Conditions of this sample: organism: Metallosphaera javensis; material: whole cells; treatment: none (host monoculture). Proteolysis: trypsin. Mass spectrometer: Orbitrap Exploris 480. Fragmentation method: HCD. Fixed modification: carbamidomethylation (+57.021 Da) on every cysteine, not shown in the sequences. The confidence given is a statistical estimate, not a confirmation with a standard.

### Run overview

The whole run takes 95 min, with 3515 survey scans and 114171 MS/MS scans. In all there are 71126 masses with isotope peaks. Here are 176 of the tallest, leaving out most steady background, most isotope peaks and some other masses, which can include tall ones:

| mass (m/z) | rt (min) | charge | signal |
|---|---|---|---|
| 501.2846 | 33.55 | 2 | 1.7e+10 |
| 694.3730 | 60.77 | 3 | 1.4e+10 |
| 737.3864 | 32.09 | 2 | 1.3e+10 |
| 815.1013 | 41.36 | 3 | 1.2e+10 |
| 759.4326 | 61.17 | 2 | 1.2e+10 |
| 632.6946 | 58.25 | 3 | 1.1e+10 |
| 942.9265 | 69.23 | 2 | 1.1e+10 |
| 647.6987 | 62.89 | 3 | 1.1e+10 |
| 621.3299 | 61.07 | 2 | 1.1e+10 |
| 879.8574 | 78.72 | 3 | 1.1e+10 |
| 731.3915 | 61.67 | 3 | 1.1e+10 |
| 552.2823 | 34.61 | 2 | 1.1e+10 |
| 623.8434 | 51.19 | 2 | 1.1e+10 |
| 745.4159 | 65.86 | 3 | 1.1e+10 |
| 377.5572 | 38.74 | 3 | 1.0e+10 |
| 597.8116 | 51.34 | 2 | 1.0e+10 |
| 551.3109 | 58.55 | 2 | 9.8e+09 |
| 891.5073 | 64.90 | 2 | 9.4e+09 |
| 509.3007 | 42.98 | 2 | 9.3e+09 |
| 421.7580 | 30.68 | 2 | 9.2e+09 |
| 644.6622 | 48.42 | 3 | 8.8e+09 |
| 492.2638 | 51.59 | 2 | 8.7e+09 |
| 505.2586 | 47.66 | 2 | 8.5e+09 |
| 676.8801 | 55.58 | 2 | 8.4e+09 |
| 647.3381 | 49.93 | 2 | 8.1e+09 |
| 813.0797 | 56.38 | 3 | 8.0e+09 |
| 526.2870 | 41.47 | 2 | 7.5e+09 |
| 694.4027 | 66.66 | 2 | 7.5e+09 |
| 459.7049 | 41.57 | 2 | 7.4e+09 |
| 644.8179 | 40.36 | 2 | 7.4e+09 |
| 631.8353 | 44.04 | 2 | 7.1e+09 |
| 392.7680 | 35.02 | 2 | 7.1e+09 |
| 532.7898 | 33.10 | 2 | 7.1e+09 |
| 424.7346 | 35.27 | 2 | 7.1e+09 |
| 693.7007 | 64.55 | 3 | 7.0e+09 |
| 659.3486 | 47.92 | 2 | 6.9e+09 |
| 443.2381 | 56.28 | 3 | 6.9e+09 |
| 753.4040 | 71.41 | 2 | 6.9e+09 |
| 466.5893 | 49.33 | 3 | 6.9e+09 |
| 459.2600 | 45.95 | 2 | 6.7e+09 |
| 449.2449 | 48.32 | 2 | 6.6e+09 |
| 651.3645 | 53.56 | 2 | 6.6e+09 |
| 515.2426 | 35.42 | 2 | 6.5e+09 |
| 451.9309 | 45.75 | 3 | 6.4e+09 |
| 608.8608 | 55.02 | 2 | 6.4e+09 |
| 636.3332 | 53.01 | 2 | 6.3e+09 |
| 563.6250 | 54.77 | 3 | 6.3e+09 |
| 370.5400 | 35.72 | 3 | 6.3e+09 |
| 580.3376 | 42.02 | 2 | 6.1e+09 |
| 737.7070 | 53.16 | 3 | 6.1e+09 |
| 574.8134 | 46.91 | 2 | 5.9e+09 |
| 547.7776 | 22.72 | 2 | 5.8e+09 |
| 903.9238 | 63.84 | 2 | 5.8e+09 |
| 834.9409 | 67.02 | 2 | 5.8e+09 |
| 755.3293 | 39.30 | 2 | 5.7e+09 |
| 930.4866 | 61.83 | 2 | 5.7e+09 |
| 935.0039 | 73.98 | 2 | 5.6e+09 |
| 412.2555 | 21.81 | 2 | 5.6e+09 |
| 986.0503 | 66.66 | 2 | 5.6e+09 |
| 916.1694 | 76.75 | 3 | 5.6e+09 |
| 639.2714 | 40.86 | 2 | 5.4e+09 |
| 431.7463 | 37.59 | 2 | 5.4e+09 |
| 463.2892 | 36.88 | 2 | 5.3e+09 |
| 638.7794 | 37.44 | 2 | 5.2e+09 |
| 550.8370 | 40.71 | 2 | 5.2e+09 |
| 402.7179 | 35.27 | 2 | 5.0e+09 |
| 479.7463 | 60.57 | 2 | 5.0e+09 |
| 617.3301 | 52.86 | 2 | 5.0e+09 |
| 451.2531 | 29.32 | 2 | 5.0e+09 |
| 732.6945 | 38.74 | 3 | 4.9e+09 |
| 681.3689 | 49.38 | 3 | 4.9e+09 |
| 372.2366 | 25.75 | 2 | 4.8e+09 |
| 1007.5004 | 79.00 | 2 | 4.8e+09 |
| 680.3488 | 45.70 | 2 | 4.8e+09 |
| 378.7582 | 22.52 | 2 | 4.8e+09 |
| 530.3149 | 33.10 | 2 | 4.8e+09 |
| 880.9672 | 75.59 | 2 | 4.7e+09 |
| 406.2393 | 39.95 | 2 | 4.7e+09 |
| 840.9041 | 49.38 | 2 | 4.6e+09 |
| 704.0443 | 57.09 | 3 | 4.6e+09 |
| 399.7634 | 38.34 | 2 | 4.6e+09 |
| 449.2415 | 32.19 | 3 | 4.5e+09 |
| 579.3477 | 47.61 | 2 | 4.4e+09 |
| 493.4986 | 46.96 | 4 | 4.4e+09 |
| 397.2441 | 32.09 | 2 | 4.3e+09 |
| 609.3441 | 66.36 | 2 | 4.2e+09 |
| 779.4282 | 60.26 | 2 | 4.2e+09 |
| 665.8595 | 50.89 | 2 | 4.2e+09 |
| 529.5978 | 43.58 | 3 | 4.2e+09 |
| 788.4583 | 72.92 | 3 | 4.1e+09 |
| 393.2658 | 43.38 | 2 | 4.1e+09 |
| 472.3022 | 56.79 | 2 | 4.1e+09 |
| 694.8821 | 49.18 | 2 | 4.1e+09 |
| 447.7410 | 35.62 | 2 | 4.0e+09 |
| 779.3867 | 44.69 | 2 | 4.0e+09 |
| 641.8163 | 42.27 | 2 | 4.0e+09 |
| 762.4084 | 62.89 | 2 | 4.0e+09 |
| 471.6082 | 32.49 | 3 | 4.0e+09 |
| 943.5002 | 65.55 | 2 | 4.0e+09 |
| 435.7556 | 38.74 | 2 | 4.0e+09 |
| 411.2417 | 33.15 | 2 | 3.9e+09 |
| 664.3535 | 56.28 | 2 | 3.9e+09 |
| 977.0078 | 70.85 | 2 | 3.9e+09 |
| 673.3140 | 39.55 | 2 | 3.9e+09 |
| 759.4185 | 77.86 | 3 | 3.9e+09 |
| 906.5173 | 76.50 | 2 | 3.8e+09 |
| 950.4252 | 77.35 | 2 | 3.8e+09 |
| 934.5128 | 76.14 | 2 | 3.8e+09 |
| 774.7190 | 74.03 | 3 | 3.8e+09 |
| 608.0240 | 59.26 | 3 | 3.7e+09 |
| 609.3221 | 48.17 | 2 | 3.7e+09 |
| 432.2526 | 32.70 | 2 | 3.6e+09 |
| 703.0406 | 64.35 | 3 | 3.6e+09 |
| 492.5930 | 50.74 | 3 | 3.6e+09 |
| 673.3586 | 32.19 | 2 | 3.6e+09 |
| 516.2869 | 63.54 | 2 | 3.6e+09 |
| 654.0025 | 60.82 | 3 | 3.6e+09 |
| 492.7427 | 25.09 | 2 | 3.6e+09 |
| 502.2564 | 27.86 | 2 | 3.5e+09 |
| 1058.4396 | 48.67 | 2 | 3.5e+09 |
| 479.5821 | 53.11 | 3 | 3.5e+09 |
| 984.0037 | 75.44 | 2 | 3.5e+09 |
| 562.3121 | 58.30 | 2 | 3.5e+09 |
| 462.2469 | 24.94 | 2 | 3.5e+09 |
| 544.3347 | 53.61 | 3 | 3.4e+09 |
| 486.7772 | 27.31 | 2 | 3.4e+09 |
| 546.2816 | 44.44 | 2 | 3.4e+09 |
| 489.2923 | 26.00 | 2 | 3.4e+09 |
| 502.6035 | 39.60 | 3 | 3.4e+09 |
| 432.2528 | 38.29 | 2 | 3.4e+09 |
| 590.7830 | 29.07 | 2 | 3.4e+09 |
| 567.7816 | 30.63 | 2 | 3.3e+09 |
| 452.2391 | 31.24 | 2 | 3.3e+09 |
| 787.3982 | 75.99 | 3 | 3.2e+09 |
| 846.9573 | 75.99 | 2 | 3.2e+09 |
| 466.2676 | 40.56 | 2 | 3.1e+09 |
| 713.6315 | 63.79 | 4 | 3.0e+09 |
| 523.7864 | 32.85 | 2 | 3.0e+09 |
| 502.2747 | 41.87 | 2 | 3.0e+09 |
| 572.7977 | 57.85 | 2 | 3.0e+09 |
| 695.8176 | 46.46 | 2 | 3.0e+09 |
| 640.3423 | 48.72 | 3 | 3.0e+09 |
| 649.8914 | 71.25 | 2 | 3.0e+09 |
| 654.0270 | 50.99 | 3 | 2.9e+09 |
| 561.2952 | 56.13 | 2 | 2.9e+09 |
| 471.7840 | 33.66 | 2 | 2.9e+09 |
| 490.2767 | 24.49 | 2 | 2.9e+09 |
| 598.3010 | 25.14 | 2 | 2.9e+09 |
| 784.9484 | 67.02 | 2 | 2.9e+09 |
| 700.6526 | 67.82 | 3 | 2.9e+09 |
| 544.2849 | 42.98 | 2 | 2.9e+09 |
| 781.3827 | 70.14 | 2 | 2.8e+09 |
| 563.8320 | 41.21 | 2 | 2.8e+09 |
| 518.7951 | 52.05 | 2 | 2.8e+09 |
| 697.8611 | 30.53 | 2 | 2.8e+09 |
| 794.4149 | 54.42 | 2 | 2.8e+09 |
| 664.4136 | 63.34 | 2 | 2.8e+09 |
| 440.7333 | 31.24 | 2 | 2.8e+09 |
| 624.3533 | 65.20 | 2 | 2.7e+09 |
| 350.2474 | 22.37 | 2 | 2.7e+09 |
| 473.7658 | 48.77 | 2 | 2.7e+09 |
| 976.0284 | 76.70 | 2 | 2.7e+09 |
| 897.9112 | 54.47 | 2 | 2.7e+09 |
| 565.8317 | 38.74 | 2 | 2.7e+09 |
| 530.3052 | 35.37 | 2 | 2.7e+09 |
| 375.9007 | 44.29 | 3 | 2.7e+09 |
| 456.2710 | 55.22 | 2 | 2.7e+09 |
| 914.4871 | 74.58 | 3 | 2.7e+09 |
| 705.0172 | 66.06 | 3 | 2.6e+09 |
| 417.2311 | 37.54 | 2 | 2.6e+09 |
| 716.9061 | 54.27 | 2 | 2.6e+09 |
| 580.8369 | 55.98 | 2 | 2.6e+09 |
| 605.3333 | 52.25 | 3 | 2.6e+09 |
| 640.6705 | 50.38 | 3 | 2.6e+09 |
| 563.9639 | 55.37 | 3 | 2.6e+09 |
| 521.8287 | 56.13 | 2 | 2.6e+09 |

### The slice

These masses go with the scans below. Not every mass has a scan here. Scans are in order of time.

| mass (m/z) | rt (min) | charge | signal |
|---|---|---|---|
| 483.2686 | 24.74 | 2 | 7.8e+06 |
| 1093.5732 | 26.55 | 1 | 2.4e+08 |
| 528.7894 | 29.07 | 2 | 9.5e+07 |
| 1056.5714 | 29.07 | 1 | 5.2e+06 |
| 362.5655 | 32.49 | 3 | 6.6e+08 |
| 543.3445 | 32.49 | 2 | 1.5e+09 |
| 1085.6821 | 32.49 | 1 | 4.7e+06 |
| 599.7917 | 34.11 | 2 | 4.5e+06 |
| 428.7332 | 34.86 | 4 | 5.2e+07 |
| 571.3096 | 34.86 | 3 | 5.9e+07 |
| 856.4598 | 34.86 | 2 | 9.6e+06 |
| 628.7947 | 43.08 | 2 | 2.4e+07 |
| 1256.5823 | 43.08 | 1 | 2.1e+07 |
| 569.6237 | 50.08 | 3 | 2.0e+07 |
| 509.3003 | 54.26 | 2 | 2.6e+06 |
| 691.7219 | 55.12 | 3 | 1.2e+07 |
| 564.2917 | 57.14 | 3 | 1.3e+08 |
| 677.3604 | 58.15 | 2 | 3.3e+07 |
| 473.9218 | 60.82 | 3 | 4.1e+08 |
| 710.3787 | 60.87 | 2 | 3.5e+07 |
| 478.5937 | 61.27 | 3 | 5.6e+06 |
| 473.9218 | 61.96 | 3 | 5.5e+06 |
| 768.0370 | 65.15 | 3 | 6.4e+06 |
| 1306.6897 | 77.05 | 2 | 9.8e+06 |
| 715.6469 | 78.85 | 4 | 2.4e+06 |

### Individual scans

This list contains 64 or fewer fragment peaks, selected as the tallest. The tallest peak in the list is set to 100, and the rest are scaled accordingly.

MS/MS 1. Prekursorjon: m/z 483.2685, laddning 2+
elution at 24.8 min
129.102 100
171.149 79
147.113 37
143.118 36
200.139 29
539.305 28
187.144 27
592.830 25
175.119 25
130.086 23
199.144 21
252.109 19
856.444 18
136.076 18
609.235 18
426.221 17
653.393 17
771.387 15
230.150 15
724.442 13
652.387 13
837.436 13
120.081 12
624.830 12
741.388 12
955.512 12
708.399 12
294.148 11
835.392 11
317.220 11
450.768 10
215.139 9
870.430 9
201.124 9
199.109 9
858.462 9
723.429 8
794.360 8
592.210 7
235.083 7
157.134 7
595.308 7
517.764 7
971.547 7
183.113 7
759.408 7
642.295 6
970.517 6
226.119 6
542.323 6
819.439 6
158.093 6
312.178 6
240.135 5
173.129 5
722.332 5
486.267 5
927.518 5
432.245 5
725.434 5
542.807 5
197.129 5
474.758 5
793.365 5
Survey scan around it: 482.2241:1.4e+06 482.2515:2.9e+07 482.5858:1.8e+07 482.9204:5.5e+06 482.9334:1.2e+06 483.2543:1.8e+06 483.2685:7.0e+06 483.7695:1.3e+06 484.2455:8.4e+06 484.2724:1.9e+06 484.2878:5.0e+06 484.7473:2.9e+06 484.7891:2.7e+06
Annotation:
ion	m/z
y1-H2O	129.102
y1-NH3	130.086
Y immonium	136.076
y1	147.113
a2	230.150
b2-H2O	240.135
y3	317.220
y4	432.245
p-NH3^2	474.758
y5	595.308
y6	708.399
b7	819.439
y7	837.436
Call: KELYDGLK
Assignment confidence: near certain
Likely interfering peptide: NHQNDLAILNHR/3 at m/z 482.25, with y1 175.119, b2 252.109, y2 312.178, y3 426.221, y4 539.305, b5 609.235, y5 652.387, y6 723.429, b7 793.365

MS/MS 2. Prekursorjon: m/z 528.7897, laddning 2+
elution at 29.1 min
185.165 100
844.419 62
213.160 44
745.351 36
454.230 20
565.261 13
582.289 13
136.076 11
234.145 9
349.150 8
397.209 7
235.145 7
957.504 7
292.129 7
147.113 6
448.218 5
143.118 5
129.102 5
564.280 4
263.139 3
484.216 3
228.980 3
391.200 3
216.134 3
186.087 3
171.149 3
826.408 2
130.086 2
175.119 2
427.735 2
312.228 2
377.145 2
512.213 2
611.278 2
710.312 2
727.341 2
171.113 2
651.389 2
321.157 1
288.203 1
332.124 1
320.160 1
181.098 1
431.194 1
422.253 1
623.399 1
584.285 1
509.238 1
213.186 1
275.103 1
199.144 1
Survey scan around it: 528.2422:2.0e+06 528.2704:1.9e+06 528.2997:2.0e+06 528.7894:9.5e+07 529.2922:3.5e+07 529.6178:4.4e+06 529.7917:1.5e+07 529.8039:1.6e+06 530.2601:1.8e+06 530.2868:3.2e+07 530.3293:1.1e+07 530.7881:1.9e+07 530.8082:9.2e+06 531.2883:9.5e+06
Annotation:
ion	m/z
y1-H2O	129.102
y1-NH3	130.086
Y immonium	136.076
y1	147.113
a2	185.165
QG internal	186.087
b2	213.160
y2-H2O	216.134
y2	234.145
VY-CO internal	235.145
VY internal	263.139
YQ internal	292.129
b3	312.228
YQG internal	349.150
VYQ internal	391.200
y3	397.209
VYQG internal	448.218
y4	454.230
YQGY internal	512.213
y5-H2O	564.280
y5-NH3	565.261
y5	582.289
y6-H2O	727.341
y6	745.351
y7-H2O	826.408
y7	844.419
y8	957.504
Call: VIVYQGYSK
Assignment confidence: near certain

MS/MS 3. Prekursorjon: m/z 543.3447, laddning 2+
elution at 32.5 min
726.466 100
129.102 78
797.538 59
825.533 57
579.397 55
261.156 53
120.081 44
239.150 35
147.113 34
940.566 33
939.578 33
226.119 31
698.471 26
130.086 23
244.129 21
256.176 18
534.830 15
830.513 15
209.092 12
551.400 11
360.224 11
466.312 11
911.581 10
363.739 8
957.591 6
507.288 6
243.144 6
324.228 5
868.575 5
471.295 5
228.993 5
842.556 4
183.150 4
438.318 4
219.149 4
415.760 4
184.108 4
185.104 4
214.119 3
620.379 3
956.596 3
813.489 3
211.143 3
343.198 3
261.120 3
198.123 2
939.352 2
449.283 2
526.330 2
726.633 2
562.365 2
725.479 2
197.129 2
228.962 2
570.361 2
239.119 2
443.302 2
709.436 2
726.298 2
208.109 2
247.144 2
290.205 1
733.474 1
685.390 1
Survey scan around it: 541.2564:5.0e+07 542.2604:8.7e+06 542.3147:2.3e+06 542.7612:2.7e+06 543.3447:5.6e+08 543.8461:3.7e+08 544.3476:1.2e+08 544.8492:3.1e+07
Annotation:
ion	m/z
F immonium	120.081
y1-H2O	129.102
y1-NH3	130.086
y1	147.113
PI-CO internal	183.150
PI internal	211.143
VN internal	214.119
FV-CO internal	219.149
b2-NH3	239.150
y2-H2O	243.144
y2-NH3	244.129
FV internal	247.144
b2	256.176
y2	261.156
b5^2	290.205
PIL internal	324.228
y3-NH3	343.198
y3	360.224
b6^2	363.739
y7^2	415.760
a4	438.318
b4-NH3	449.283
b4	466.312
PILF internal	471.295
y4	507.288
p-NH3^2	534.830
a5	551.400
b5-NH3	562.365
PILFV internal	570.361
b5	579.397
y5	620.379
a6	698.471
b6-NH3	709.436
b6	726.466
a7	797.538
y7-NH3	813.489
b7	825.533
y7	830.513
a8	911.581
b8	939.578
Call: VRPILFVNK
Assignment confidence: near certain

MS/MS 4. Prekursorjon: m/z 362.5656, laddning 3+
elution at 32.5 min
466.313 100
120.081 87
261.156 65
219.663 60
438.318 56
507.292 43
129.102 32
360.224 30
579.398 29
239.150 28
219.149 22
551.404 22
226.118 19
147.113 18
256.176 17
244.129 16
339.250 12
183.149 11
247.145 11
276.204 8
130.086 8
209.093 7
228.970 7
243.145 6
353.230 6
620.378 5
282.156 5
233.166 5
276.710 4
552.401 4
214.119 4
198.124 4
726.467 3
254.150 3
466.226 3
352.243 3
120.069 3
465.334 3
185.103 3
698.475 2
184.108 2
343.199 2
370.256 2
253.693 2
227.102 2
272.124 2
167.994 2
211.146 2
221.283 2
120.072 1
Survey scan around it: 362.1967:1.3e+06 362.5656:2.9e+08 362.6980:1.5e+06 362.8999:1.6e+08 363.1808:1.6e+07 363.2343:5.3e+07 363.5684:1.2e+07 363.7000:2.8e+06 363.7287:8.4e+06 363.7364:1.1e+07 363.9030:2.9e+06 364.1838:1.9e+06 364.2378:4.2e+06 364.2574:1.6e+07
Same neutral mass as scan 3, at another charge and at about the same time. Recurring here: scan 3's b4, b5, b6, y1, y2, y3, y4 and y5.
Annotation:
ion	m/z
b2-NH3^2	120.081
y1-H2O	129.102
y1-NH3	130.086
y1	147.113
PI-CO internal	183.149
PI internal	211.146
VN internal	214.119
FV-CO internal	219.149
b2-NH3	239.150
y2-H2O	243.145
y2-NH3	244.129
FV internal	247.145
y4^2	254.150
b2	256.176
y2	261.156
y3-NH3	343.199
b3	353.230
y3	360.224
a4	438.318
b4	466.313
y4	507.292
a5	551.404
b5	579.398
y5	620.378
a6	698.475
b6	726.467
Call: VRPILFVNK
Assignment confidence: near certain

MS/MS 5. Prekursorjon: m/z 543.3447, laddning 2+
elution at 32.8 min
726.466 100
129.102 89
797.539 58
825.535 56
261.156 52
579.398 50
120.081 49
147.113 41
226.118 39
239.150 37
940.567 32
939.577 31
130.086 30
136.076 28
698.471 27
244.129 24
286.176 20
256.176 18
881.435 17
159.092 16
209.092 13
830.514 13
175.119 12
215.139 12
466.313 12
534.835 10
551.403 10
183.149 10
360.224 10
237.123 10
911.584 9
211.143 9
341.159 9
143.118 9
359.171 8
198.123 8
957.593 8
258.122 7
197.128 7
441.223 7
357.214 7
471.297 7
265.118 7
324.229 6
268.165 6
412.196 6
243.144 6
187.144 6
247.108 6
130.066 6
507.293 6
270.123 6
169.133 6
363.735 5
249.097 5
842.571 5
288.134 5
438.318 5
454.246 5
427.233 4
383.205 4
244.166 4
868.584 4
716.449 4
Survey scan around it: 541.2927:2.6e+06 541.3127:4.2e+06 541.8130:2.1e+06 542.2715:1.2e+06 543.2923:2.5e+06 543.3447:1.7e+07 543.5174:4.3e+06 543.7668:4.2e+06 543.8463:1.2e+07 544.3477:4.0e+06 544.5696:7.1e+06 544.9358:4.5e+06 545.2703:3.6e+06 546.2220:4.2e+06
Same precursor as scan 3 and at about the same time. The peaks in common include that scan's b6^2, b7, b8, y1, y2, y3, y4 and y7.
Annotation:
ion	m/z
F immonium	120.081
y1-H2O	129.102
y1-NH3	130.086
y1	147.113
PI-CO internal	183.149
PI internal	211.143
b2-NH3	239.150
y2-H2O	243.144
y2-NH3	244.129
b2	256.176
y2	261.156
PIL internal	324.229
y3	360.224
b6^2	363.735
a4	438.318
b4	466.313
PILF internal	471.297
y4	507.293
p-NH3^2	534.835
a5	551.403
b5	579.398
a6	698.471
b6	726.466
a7	797.539
b7	825.535
y7	830.514
a8	911.584
b8	939.577
Call: VRPILFVNK
Assignment confidence: near certain

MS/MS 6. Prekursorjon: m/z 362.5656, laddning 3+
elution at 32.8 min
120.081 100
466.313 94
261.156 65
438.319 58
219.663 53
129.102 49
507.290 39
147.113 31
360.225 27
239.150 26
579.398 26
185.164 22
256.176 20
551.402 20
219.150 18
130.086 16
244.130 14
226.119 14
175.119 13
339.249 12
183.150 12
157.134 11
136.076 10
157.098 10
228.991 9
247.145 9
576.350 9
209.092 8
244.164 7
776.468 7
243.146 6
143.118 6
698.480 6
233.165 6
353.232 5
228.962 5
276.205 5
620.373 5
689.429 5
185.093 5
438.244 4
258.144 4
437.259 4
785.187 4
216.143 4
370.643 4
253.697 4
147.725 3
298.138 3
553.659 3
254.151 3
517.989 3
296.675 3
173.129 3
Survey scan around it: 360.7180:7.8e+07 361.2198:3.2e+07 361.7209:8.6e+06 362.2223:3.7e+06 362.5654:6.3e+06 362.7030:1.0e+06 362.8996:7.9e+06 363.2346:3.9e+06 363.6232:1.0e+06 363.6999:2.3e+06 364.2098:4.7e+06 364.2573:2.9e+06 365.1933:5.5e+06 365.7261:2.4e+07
The same precursor as scan 4 and at about the same time. Shared peaks include that scan's b4, b5, y1, y2, y3, y4, y4^2 and y5.
Annotation:
ion	m/z
b2-NH3^2	120.081
y1-H2O	129.102
y1-NH3	130.086
y1	147.113
FV-CO internal	219.150
b2-NH3	239.150
y2-H2O	243.146
y2-NH3	244.130
FV internal	247.145
y4^2	254.151
b2	256.176
y2	261.156
b3	353.232
y3	360.225
a4	438.319
b4	466.313
y4	507.290
a5	551.402
b5	579.398
y5	620.373
Call: VRPILFVNK
Assignment confidence: near certain

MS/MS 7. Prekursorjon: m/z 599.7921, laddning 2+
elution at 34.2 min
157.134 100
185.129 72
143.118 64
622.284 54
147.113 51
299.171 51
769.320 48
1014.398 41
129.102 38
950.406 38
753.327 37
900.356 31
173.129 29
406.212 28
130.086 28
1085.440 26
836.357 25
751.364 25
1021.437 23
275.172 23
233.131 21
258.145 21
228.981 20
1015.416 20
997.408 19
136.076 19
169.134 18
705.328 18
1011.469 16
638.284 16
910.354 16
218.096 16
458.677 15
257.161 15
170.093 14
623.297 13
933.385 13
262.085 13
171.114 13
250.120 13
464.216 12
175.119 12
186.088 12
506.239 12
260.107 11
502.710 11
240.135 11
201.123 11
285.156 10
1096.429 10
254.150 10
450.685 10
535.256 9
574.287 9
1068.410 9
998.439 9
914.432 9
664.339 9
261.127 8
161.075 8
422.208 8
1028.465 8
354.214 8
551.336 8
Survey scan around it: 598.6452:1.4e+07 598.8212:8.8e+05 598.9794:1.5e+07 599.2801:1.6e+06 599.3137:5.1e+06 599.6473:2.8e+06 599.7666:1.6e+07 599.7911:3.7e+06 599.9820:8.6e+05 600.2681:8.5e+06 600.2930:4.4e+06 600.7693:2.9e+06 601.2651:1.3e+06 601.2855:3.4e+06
Annotation:
ion	m/z
y1-H2O	129.102
y1-NH3	130.086
Y immonium	136.076
a2	143.118
y1	147.113
b2	171.114
TVG-H2O internal	240.135
a3	257.161
TVG internal	258.145
y2-NH3	261.127
b3	285.156
y4	464.216
b5	535.256
y6	664.339
y7	751.364
y8	914.432
y9	1028.465
Call: GINYSTVGEMK
Assignment confidence: near certain
Likely interfering peptide: LANM(+15.99)MSEMQK/2 at m/z 599.77, with b2 185.129, y2 275.172, b3 299.171, y3 406.212, y5 622.284, y6 753.327, y9 1085.440

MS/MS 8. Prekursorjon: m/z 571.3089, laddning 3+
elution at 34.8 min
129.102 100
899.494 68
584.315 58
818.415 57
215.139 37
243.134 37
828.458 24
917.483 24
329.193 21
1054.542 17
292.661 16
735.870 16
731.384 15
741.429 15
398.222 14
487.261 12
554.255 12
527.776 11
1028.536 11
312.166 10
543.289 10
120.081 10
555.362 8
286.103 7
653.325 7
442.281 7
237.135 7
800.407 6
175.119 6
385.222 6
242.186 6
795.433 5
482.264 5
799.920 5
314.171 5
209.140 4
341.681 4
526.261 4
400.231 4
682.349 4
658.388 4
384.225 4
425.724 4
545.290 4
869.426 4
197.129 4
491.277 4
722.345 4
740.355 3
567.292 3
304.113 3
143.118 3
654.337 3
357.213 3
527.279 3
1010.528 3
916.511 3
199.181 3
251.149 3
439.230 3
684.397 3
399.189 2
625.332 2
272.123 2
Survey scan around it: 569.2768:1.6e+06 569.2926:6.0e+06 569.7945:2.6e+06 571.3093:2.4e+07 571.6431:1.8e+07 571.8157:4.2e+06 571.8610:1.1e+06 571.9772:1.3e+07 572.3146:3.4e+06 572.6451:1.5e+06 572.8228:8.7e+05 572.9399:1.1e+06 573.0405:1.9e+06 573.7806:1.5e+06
Annotation:
ion	m/z
F immonium	120.081
y1	175.119
TI-H2O internal	197.129
HV-CO internal	209.140
TI internal	215.139
HV internal	237.135
b2	242.186
IH internal	251.149
DST-H2O internal	286.103
y6^2	292.661
DST internal	304.113
y3-NH3	312.166
y3	329.193
b3	357.213
b7^2	398.222
y4	400.231
STIH internal	439.230
b9-H2O^2	482.264
y5	487.261
b5-H2O	527.279
y10^2	527.776
b5	545.290
y6-NH3	567.292
y6	584.315
y7	731.384
y14^2	735.870
b7	795.433
y15^2	799.920
y8-H2O	800.407
y8	818.415
y9	917.483
y10	1054.542
Call: LKDSTIHVSFPSAPGR
Assignment confidence: near certain

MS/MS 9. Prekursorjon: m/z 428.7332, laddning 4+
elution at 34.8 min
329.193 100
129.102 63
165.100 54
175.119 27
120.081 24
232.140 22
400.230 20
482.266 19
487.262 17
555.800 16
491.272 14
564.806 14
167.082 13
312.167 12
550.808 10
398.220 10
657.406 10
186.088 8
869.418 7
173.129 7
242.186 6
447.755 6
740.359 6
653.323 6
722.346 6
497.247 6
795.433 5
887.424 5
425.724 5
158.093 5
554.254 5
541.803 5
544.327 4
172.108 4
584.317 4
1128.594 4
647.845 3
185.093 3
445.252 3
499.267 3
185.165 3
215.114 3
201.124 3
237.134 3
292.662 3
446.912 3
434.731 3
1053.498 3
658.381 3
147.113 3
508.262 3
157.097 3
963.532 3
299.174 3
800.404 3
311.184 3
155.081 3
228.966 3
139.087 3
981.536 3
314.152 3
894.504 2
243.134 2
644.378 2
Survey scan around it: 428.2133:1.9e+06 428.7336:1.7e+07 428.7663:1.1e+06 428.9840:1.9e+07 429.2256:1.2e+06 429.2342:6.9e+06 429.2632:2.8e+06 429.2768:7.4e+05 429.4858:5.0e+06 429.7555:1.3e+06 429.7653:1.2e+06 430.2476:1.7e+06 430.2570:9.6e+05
The same neutral mass as scan 8, at another charge and at about the same time. Shared peaks include scan 8's b7, b7^2, y1, y3, y4, y5, y6 and y6^2.
Annotation:
ion	m/z
F immonium	120.081
PG internal	155.081
PS-CO internal	157.097
y1-NH3	158.093
y3^2	165.100
PS-H2O internal	167.082
y1	175.119
PS internal	185.093
y2-NH3	215.114
y2	232.140
HV internal	237.134
b2	242.186
y6^2	292.662
y3-H2O	311.184
y3-NH3	312.167
y3	329.193
b7^2	398.220
y4	400.230
b8^2	447.755
b9-H2O^2	482.266
y5	487.262
b9^2	491.272
b10-H2O^2	555.800
b10^2	564.806
y6	584.317
b12-H2O^2	647.845
b6	658.381
b7	795.433
y8-H2O	800.404
b8	894.504
b9-H2O	963.532
b9	981.536
Call: LKDSTIHVSFPSAPGR
Assignment confidence: near certain

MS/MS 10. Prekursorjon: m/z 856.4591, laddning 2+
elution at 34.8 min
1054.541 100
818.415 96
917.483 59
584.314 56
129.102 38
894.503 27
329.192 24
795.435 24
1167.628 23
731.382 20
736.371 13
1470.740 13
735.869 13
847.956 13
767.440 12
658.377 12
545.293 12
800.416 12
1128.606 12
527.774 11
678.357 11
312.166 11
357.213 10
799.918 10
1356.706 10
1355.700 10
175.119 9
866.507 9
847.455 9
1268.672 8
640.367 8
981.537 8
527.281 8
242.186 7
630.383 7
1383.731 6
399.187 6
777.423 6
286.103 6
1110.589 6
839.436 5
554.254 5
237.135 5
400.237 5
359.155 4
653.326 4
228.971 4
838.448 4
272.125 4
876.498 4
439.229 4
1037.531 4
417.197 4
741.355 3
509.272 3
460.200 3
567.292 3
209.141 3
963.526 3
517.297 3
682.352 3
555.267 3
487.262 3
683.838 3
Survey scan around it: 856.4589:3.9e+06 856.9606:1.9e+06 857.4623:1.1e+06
The same neutral mass as scan 9, at another charge and at about the same time. The peaks in common include that scan's b6, b7, b8, b9, y1, y3, y5 and y6.
Annotation:
ion	m/z
y1	175.119
HV-CO internal	209.141
HV internal	237.135
b2	242.186
y3-NH3	312.166
y3	329.192
b3	357.213
DSTI internal	417.197
STIH internal	439.229
y5	487.262
a5	517.297
b5-H2O	527.281
y10^2	527.774
b5	545.293
y6-NH3	567.292
y6	584.314
a6	630.383
b6-H2O	640.367
b6	658.377
y13^2	678.357
y7	731.382
y14^2	735.869
y14^2+i	736.371
a7	767.440
b7-H2O	777.423
b7	795.435
y15^2	799.918
y15^2+i	800.416
y8	818.415
p-H2O^2	847.455
p-H2O^2+i	847.956
a8	866.507
b8-H2O	876.498
b8	894.503
y9	917.483
b9-H2O	963.526
b9	981.537
y10	1054.541
b10-H2O	1110.589
b10	1128.606
y11	1167.628
y12	1268.672
y13	1355.700
y13+i	1356.706
b13	1383.731
y14	1470.740
Call: LKDSTIHVSFPSAPGR
Assignment confidence: near certain

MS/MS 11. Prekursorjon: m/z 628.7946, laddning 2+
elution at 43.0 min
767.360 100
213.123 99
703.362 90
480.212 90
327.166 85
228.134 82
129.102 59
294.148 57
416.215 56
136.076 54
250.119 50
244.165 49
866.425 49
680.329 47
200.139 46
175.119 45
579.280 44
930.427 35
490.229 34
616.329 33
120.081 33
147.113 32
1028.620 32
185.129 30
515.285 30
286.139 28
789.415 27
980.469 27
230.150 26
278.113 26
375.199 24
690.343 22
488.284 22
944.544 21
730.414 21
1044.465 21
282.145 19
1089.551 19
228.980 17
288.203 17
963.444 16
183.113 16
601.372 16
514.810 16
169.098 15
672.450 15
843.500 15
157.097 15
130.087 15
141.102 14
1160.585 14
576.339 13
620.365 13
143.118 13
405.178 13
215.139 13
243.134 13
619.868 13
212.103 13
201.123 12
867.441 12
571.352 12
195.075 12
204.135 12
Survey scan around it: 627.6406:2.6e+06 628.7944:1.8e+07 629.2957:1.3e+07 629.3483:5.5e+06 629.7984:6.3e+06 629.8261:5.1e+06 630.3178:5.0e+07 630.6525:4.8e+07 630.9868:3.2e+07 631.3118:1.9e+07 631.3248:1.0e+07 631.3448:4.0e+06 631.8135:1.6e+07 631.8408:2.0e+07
Annotation:
ion	m/z
y1-H2O	129.102
y1-NH3	130.087
Y immonium	136.076
y1	147.113
a2	185.129
b2	213.123
y2-CH4SO	230.150
VGE internal	286.139
y2	294.148
b3	327.166
y3-H2O	405.178
y4-CH4SO	416.215
y4	480.212
b4	490.229
y5-CH4SO	515.285
y5	579.280
y6-CH4SO	616.329
y6	680.329
y7-CH4SO	703.362
y7	767.360
y8-CH4SO	866.425
y8	930.427
b9	963.444
y9-CH4SO	980.469
y9	1044.465
Call: (+42.01)-GINYSTVGEM(+15.99)K
Assignment confidence: near certain

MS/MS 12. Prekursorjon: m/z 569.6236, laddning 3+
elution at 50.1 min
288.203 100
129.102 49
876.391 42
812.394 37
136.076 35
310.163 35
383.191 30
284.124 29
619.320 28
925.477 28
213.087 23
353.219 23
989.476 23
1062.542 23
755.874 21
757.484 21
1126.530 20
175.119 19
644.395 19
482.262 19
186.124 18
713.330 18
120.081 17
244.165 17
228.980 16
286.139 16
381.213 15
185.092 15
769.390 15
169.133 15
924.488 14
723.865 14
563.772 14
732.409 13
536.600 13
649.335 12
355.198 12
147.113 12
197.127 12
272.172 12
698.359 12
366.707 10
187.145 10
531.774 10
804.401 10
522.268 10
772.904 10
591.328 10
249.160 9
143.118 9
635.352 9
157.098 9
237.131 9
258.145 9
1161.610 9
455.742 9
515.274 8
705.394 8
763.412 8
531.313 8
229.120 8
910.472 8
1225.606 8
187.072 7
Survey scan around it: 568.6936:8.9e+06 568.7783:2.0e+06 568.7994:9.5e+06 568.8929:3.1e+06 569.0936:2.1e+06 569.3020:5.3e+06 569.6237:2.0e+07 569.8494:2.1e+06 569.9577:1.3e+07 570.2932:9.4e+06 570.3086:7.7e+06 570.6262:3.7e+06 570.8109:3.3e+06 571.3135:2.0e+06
Annotation:
ion	m/z
Y immonium	136.076
a2	169.133
y1	175.119
b2	197.127
PDA internal	284.124
DAV internal	286.139
y2	288.203
a4	355.198
b4	383.191
b5	482.262
y8-CH4SO^2	531.774
y13^3	536.600
y8^2	563.772
PDAVVH internal	619.320
y5-CH4SO	649.335
y11^2	698.359
y5	713.330
y12^2	755.874
y13^2	804.401
y6-CH4SO	812.394
y6	876.391
y7-CH4SO	925.477
y7	989.476
y8-CH4SO	1062.542
y8	1126.530
y9-CH4SO	1161.610
y9	1225.606
Call: VPDAVVHIYYM(+15.99)DIR
Assignment confidence: near certain

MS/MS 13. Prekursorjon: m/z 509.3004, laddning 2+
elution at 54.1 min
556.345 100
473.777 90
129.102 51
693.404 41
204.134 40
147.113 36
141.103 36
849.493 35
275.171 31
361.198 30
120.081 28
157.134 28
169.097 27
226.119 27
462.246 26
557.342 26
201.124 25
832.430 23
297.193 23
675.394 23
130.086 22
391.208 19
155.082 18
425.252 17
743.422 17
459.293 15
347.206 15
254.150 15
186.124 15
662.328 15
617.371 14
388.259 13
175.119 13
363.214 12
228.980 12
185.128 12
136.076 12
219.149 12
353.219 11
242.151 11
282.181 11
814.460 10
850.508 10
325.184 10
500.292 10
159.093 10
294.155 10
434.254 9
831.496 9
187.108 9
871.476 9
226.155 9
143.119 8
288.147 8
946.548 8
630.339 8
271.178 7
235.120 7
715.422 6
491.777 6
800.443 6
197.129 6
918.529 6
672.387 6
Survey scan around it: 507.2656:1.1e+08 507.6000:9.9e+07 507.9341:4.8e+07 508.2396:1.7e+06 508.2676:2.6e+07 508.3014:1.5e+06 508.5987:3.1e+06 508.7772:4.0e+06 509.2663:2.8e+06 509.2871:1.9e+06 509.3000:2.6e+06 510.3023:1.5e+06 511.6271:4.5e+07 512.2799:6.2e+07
Annotation:
ion	m/z
y1-H2O	129.102
y1-NH3	130.086
a2	141.103
y1	147.113
PG internal	155.082
AL-CO internal	157.134
b2	169.097
AL internal	185.128
y2-H2O	186.124
y2-NH3	187.108
y2	204.134
b3	226.119
HP internal	235.120
LAG internal	242.151
PGV internal	254.150
y3	275.171
PAL internal	282.181
GVH internal	294.155
a4	297.193
b4	325.184
y7^2	347.206
PALA internal	353.219
y4	388.259
PGVH internal	391.208
y9^2	425.252
a5	434.254
y5	459.293
b5	462.246
y10^2	473.777
p-H2O^2	500.292
y6	556.345
b7	630.339
y7	693.404
a8	715.422
b8	743.422
b9	814.460
y9	849.493
b10	871.476
y10	946.548
Call: APGVHPALAGK
Assignment confidence: very likely

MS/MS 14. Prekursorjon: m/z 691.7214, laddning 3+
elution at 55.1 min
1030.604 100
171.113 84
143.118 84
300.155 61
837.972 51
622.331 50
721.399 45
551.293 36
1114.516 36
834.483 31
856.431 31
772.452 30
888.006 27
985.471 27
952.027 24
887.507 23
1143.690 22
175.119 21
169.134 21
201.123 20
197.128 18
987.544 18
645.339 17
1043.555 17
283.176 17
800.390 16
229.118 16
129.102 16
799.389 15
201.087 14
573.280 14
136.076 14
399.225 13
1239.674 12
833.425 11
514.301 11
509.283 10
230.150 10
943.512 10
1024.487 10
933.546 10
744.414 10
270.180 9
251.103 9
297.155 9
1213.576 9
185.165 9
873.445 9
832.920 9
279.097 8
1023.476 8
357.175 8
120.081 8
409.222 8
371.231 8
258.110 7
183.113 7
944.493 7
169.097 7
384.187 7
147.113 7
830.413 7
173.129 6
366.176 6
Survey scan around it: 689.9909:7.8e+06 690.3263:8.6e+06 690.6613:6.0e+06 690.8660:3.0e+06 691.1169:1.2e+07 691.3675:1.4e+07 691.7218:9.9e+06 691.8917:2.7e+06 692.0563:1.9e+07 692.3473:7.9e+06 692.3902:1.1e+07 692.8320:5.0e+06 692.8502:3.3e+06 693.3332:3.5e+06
Annotation: none
Call: not identified

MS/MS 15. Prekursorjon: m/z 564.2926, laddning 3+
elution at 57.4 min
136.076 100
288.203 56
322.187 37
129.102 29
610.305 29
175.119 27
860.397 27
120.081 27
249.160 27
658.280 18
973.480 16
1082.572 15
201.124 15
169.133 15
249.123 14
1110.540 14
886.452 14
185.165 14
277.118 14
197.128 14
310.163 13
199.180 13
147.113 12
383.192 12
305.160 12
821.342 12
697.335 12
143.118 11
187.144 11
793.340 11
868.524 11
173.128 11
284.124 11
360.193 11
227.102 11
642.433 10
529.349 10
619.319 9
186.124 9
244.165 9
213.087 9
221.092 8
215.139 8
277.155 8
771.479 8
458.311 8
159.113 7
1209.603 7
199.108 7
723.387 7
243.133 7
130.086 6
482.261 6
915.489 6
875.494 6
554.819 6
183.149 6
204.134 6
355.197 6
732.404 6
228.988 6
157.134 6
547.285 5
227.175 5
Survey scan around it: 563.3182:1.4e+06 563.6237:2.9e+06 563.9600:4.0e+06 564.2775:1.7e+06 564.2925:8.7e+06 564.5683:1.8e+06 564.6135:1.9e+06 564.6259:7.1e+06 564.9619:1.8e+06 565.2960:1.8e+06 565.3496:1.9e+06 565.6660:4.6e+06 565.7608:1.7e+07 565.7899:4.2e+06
Relative to scan 12, this peptide measures about 15.99 Da lighter. Recurring here: scan 12's b2, b4, b5, y1 and y2. Moved by the same mass: scan 12's y5 to 697.335, y6 to 860.397, y7 to 973.480, y8 to 1110.540, y9 to 1209.603.
Annotation:
ion	m/z
Y immonium	136.076
a2	169.133
y1	175.119
b2	197.128
PDA internal	284.124
y2	288.203
a4	355.197
b4	383.192
b5	482.261
PDAVVH internal	619.319
y5	697.335
y6	860.397
y7	973.480
y8	1110.540
y9	1209.603
Call: VPDAVVHIYYMDIR
Assignment confidence: near certain
Likely interfering peptide: RADEEGYPEIAGLLR/3 at m/z 563.62, with y4 458.311, y5 529.349, y6 642.433, b6 658.280, b7 821.342, y8 868.524

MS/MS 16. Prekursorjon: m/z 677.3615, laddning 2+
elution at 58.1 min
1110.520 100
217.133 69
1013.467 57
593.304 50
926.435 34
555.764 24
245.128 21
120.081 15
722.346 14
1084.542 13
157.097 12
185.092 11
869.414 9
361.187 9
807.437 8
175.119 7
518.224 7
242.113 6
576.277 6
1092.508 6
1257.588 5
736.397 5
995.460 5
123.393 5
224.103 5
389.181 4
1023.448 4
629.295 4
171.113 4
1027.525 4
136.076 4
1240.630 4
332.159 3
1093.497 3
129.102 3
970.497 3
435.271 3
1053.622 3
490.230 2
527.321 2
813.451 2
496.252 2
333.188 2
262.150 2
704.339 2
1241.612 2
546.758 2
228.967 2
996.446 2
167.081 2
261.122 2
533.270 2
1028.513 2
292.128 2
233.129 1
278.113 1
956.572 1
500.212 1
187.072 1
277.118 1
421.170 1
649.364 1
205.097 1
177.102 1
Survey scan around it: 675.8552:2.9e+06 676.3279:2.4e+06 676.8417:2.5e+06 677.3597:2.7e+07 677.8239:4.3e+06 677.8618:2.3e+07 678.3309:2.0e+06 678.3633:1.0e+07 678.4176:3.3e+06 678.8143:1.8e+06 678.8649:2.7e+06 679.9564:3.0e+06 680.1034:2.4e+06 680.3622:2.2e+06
Annotation:
ion	m/z
F immonium	120.081
Y immonium	136.076
b2	171.113
y1	175.119
y3	435.271
y4-NH3	533.270
y5	649.364
y6	736.397
y7	807.437
y8	970.497
y9	1027.525
y10	1084.542
y12	1240.630
Call: IGVGGYASVDFIR
Assignment confidence: very likely

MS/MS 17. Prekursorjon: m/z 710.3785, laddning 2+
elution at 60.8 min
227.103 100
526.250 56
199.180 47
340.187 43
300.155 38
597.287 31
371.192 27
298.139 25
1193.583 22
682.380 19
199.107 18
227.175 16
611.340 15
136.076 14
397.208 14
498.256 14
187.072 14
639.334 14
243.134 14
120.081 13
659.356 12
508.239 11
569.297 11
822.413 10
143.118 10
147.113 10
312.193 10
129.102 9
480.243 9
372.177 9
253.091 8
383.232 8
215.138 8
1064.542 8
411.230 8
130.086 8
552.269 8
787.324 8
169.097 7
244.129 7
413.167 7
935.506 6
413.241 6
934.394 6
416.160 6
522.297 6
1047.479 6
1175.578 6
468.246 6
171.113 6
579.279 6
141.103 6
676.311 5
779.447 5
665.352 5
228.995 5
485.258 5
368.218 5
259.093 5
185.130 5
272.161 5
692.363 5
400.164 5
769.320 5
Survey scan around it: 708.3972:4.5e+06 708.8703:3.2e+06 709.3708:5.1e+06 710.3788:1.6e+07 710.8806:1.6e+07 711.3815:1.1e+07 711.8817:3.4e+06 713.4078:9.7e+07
Annotation:
ion	m/z
F immonium	120.081
y1-H2O	129.102
y1-NH3	130.086
Y immonium	136.076
y1	147.113
a2	199.180
b2	227.175
IEE internal	372.177
HDF internal	400.164
YHD internal	416.160
y7^2	468.246
b4	485.258
y4	522.297
y9^2	597.287
y5	659.356
y6	822.413
y7	935.506
y8	1064.542
y9-H2O	1175.578
y9	1193.583
Call: IIEELYHDFLK
Assignment confidence: near certain

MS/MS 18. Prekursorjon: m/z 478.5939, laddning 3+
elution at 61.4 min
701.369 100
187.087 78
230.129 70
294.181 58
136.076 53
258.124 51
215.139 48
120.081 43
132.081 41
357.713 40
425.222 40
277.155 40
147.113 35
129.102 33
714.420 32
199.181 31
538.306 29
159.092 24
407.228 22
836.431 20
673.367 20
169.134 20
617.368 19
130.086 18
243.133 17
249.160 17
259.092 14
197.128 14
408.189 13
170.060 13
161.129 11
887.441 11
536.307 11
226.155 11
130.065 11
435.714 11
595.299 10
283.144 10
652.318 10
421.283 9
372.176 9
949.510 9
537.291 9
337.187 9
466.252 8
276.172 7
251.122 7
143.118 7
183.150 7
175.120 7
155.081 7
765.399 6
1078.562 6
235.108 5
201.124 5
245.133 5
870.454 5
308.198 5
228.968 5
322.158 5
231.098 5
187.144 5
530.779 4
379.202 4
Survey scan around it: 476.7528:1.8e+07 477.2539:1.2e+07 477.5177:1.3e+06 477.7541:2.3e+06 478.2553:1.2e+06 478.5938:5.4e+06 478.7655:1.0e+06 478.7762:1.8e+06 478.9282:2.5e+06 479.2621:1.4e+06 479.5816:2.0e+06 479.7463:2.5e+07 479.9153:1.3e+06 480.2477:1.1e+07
Annotation: none
Call: no reliable match

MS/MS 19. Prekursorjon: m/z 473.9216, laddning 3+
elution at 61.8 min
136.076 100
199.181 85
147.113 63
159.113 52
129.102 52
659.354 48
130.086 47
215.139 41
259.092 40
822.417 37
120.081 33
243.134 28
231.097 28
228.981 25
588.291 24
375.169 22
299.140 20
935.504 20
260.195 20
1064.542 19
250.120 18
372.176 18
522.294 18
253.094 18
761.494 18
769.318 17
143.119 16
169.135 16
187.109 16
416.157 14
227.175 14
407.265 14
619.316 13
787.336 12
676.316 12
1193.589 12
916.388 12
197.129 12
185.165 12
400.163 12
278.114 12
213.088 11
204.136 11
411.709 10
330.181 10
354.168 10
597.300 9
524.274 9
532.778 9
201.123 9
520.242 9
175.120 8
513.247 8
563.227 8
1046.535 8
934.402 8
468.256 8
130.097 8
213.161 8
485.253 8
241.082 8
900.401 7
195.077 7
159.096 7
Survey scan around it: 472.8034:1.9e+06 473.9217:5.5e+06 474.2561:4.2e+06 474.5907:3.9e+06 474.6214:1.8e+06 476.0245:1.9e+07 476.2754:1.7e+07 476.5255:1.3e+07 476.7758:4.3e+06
Same neutral mass as scan 17, in a different charge state. Shared peaks include scan 17's y4, y5, y6, y7, y7^2, y8, y9 and y9^2.
Annotation:
ion	m/z
F immonium	120.081
y1-H2O	129.102
y1-NH3	130.086
Y immonium	136.076
y1	147.113
a2	199.181
y3^2	204.136
IE-CO internal	215.139
b2	227.175
EE-CO internal	231.097
EE-H2O internal	241.082
IE internal	243.134
HD internal	253.094
EE internal	259.092
y2	260.195
y5^2	330.181
IEE-H2O internal	354.168
IEE internal	372.176
HDF internal	400.163
y3	407.265
y6^2	411.709
YHD internal	416.157
y7^2	468.256
b4	485.253
HDFL internal	513.247
y4	522.294
y8^2	532.778
YHDF internal	563.227
y9-H2O^2	588.291
y9^2	597.300
y5	659.354
y6	822.417
y7	935.504
y8-H2O	1046.535
y8	1064.542
y9	1193.589
Call: IIEELYHDFLK
Assignment confidence: near certain

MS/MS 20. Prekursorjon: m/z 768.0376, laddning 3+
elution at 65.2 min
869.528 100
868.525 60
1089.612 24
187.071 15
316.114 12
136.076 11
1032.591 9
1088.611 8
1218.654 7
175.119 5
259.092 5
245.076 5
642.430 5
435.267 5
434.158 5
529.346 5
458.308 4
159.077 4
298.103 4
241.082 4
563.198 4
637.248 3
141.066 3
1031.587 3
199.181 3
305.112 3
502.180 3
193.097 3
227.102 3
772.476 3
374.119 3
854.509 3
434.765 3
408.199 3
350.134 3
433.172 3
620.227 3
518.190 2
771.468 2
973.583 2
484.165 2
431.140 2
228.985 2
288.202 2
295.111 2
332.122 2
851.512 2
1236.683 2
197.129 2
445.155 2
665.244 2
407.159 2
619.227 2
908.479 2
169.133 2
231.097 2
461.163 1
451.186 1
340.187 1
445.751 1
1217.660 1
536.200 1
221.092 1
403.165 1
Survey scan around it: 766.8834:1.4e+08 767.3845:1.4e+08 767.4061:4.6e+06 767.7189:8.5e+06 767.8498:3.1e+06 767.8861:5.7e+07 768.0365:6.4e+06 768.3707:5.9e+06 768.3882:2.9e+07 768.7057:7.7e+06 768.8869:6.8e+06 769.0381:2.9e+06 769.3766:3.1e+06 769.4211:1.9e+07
Annotation: none
Call: no confident match

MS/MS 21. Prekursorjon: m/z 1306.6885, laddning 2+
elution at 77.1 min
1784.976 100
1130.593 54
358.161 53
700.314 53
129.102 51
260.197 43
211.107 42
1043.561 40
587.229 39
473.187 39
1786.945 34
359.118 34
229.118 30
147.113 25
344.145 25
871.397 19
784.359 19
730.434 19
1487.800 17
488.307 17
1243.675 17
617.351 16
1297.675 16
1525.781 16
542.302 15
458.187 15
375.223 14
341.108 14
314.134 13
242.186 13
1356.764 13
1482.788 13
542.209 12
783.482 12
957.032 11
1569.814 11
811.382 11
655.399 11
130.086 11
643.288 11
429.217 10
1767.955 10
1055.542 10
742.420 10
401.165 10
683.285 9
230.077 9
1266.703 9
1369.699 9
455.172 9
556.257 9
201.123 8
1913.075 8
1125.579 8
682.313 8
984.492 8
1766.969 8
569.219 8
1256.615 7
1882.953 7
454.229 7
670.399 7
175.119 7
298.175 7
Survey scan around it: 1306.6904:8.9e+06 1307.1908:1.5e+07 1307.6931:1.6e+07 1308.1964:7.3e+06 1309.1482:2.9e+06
Annotation:
ion	m/z
y1-H2O	129.102
y1-NH3	130.086
y1	147.113
a2	201.123
b2-H2O	211.107
b2	229.118
DN internal	230.077
y2-H2O	242.186
y2	260.197
PSI internal	298.175
PTD internal	314.134
EDN-H2O internal	341.108
VED internal	344.145
b3	358.161
EDN internal	359.118
y3	375.223
SPTD internal	401.165
PSIM internal	429.217
b4-H2O	455.172
VEDN internal	458.187
b4	473.187
y4	488.307
PSIML internal	542.302
PTDIE internal	556.257
b5-H2O	569.219
b5	587.229
y5	617.351
b6-NH3	683.285
b6	700.314
y6	730.434
b7-NH3	811.382
y17^2	957.032
y9	1043.561
b10	1125.579
y10	1130.593
y11	1243.675
b11	1256.615
p-H2O^2	1297.675
y12	1356.764
b12	1369.699
b13	1482.788
y13	1487.800
b14	1569.814
y16-H2O	1766.969
y16	1784.976
b17	1882.953
y17	1913.075
Call: (+42.01)-SVEDNLKPSIMLISPTDIELDIK
Assignment confidence: near certain

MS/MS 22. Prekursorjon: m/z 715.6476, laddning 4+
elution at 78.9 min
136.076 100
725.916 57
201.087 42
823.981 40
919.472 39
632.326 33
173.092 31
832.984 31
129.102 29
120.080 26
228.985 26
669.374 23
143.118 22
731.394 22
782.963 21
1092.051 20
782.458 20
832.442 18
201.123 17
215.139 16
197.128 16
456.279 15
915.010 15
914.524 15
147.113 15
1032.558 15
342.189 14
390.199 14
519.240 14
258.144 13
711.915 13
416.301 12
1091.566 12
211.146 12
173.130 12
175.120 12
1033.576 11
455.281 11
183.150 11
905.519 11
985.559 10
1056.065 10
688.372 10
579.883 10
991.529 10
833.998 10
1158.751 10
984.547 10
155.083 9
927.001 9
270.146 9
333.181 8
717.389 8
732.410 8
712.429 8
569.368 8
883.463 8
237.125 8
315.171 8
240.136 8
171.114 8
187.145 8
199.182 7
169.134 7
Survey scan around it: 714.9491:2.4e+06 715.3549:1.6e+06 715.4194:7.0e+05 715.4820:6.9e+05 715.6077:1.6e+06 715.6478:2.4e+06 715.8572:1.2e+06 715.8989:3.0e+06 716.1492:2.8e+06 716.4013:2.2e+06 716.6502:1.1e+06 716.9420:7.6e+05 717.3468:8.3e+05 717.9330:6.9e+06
Annotation:
ion	m/z
y1-H2O	129.102
Y immonium	136.076
GL-CO internal	143.118
y1	147.113
GL internal	171.114
LS-CO internal	173.130
LT-CO internal	187.145
LT-H2O internal	197.128
LS internal	201.123
LT internal	215.139
y2-H2O	258.144
y3-H2O	315.171
y3	333.181
y4	390.199
y5	519.240
y6	632.326
b13^2	669.374
b14^2	725.916
y7	731.394
b15^2	782.458
b15^2+i	782.963
b16-H2O^2	823.981
y8	832.442
b16^2	832.984
b17-H2O^2	905.519
b17^2	914.524
y9	919.472
y10	1032.558
Call: K(+14.02)PNEGLLKALSDGLLTYLSTVIEGGEK
Assignment confidence: toss-up
Close rivals: KPNEGLLK(+14.02)ALSDGLLTYLSTVIEGGEK [long shot]; KPNEGLLKALSD(+14.02)GLLTYLSTVIEGGEK [long shot]; KPNE(+14.02)GLLKALSDGLLTYLSTVIEGGEK [long shot]

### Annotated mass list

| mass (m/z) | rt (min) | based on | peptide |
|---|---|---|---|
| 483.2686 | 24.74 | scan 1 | KELYDGLK |
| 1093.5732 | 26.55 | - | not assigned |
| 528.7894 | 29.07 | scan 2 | VIVYQGYSK |
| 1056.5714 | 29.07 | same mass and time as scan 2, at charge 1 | VIVYQGYSK |
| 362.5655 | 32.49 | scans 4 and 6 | VRPILFVNK |
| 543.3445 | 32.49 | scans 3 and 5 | VRPILFVNK |
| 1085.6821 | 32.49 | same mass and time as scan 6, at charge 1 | VRPILFVNK |
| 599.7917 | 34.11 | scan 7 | GINYSTVGEMK |
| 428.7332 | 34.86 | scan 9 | LKDSTIHVSFPSAPGR |
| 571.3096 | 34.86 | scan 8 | LKDSTIHVSFPSAPGR |
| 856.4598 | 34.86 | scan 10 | LKDSTIHVSFPSAPGR |
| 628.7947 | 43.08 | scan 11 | (+42.01)-GINYSTVGEM(+15.99)K |
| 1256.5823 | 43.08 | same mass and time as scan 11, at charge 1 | (+42.01)-GINYSTVGEM(+15.99)K |
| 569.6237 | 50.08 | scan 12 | VPDAVVHIYYM(+15.99)DIR |
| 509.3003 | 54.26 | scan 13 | APGVHPALAGK |
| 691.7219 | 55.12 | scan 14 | not assigned |
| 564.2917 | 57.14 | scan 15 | VPDAVVHIYYMDIR |
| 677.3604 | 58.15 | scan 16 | IGVGGYASVDFIR |
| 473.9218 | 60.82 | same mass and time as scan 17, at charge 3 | IIEELYHDFLK |
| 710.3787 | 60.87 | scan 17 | IIEELYHDFLK |
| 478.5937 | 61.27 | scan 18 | not assigned |
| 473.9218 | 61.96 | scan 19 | IIEELYHDFLK |
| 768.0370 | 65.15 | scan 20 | not assigned |
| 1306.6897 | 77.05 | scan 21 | (+42.01)-SVEDNLKPSIMLISPTDIELDIK |
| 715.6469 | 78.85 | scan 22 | K(+14.02)PNEGLLKALSDGLLTYLSTVIEGGEK (site uncertain) |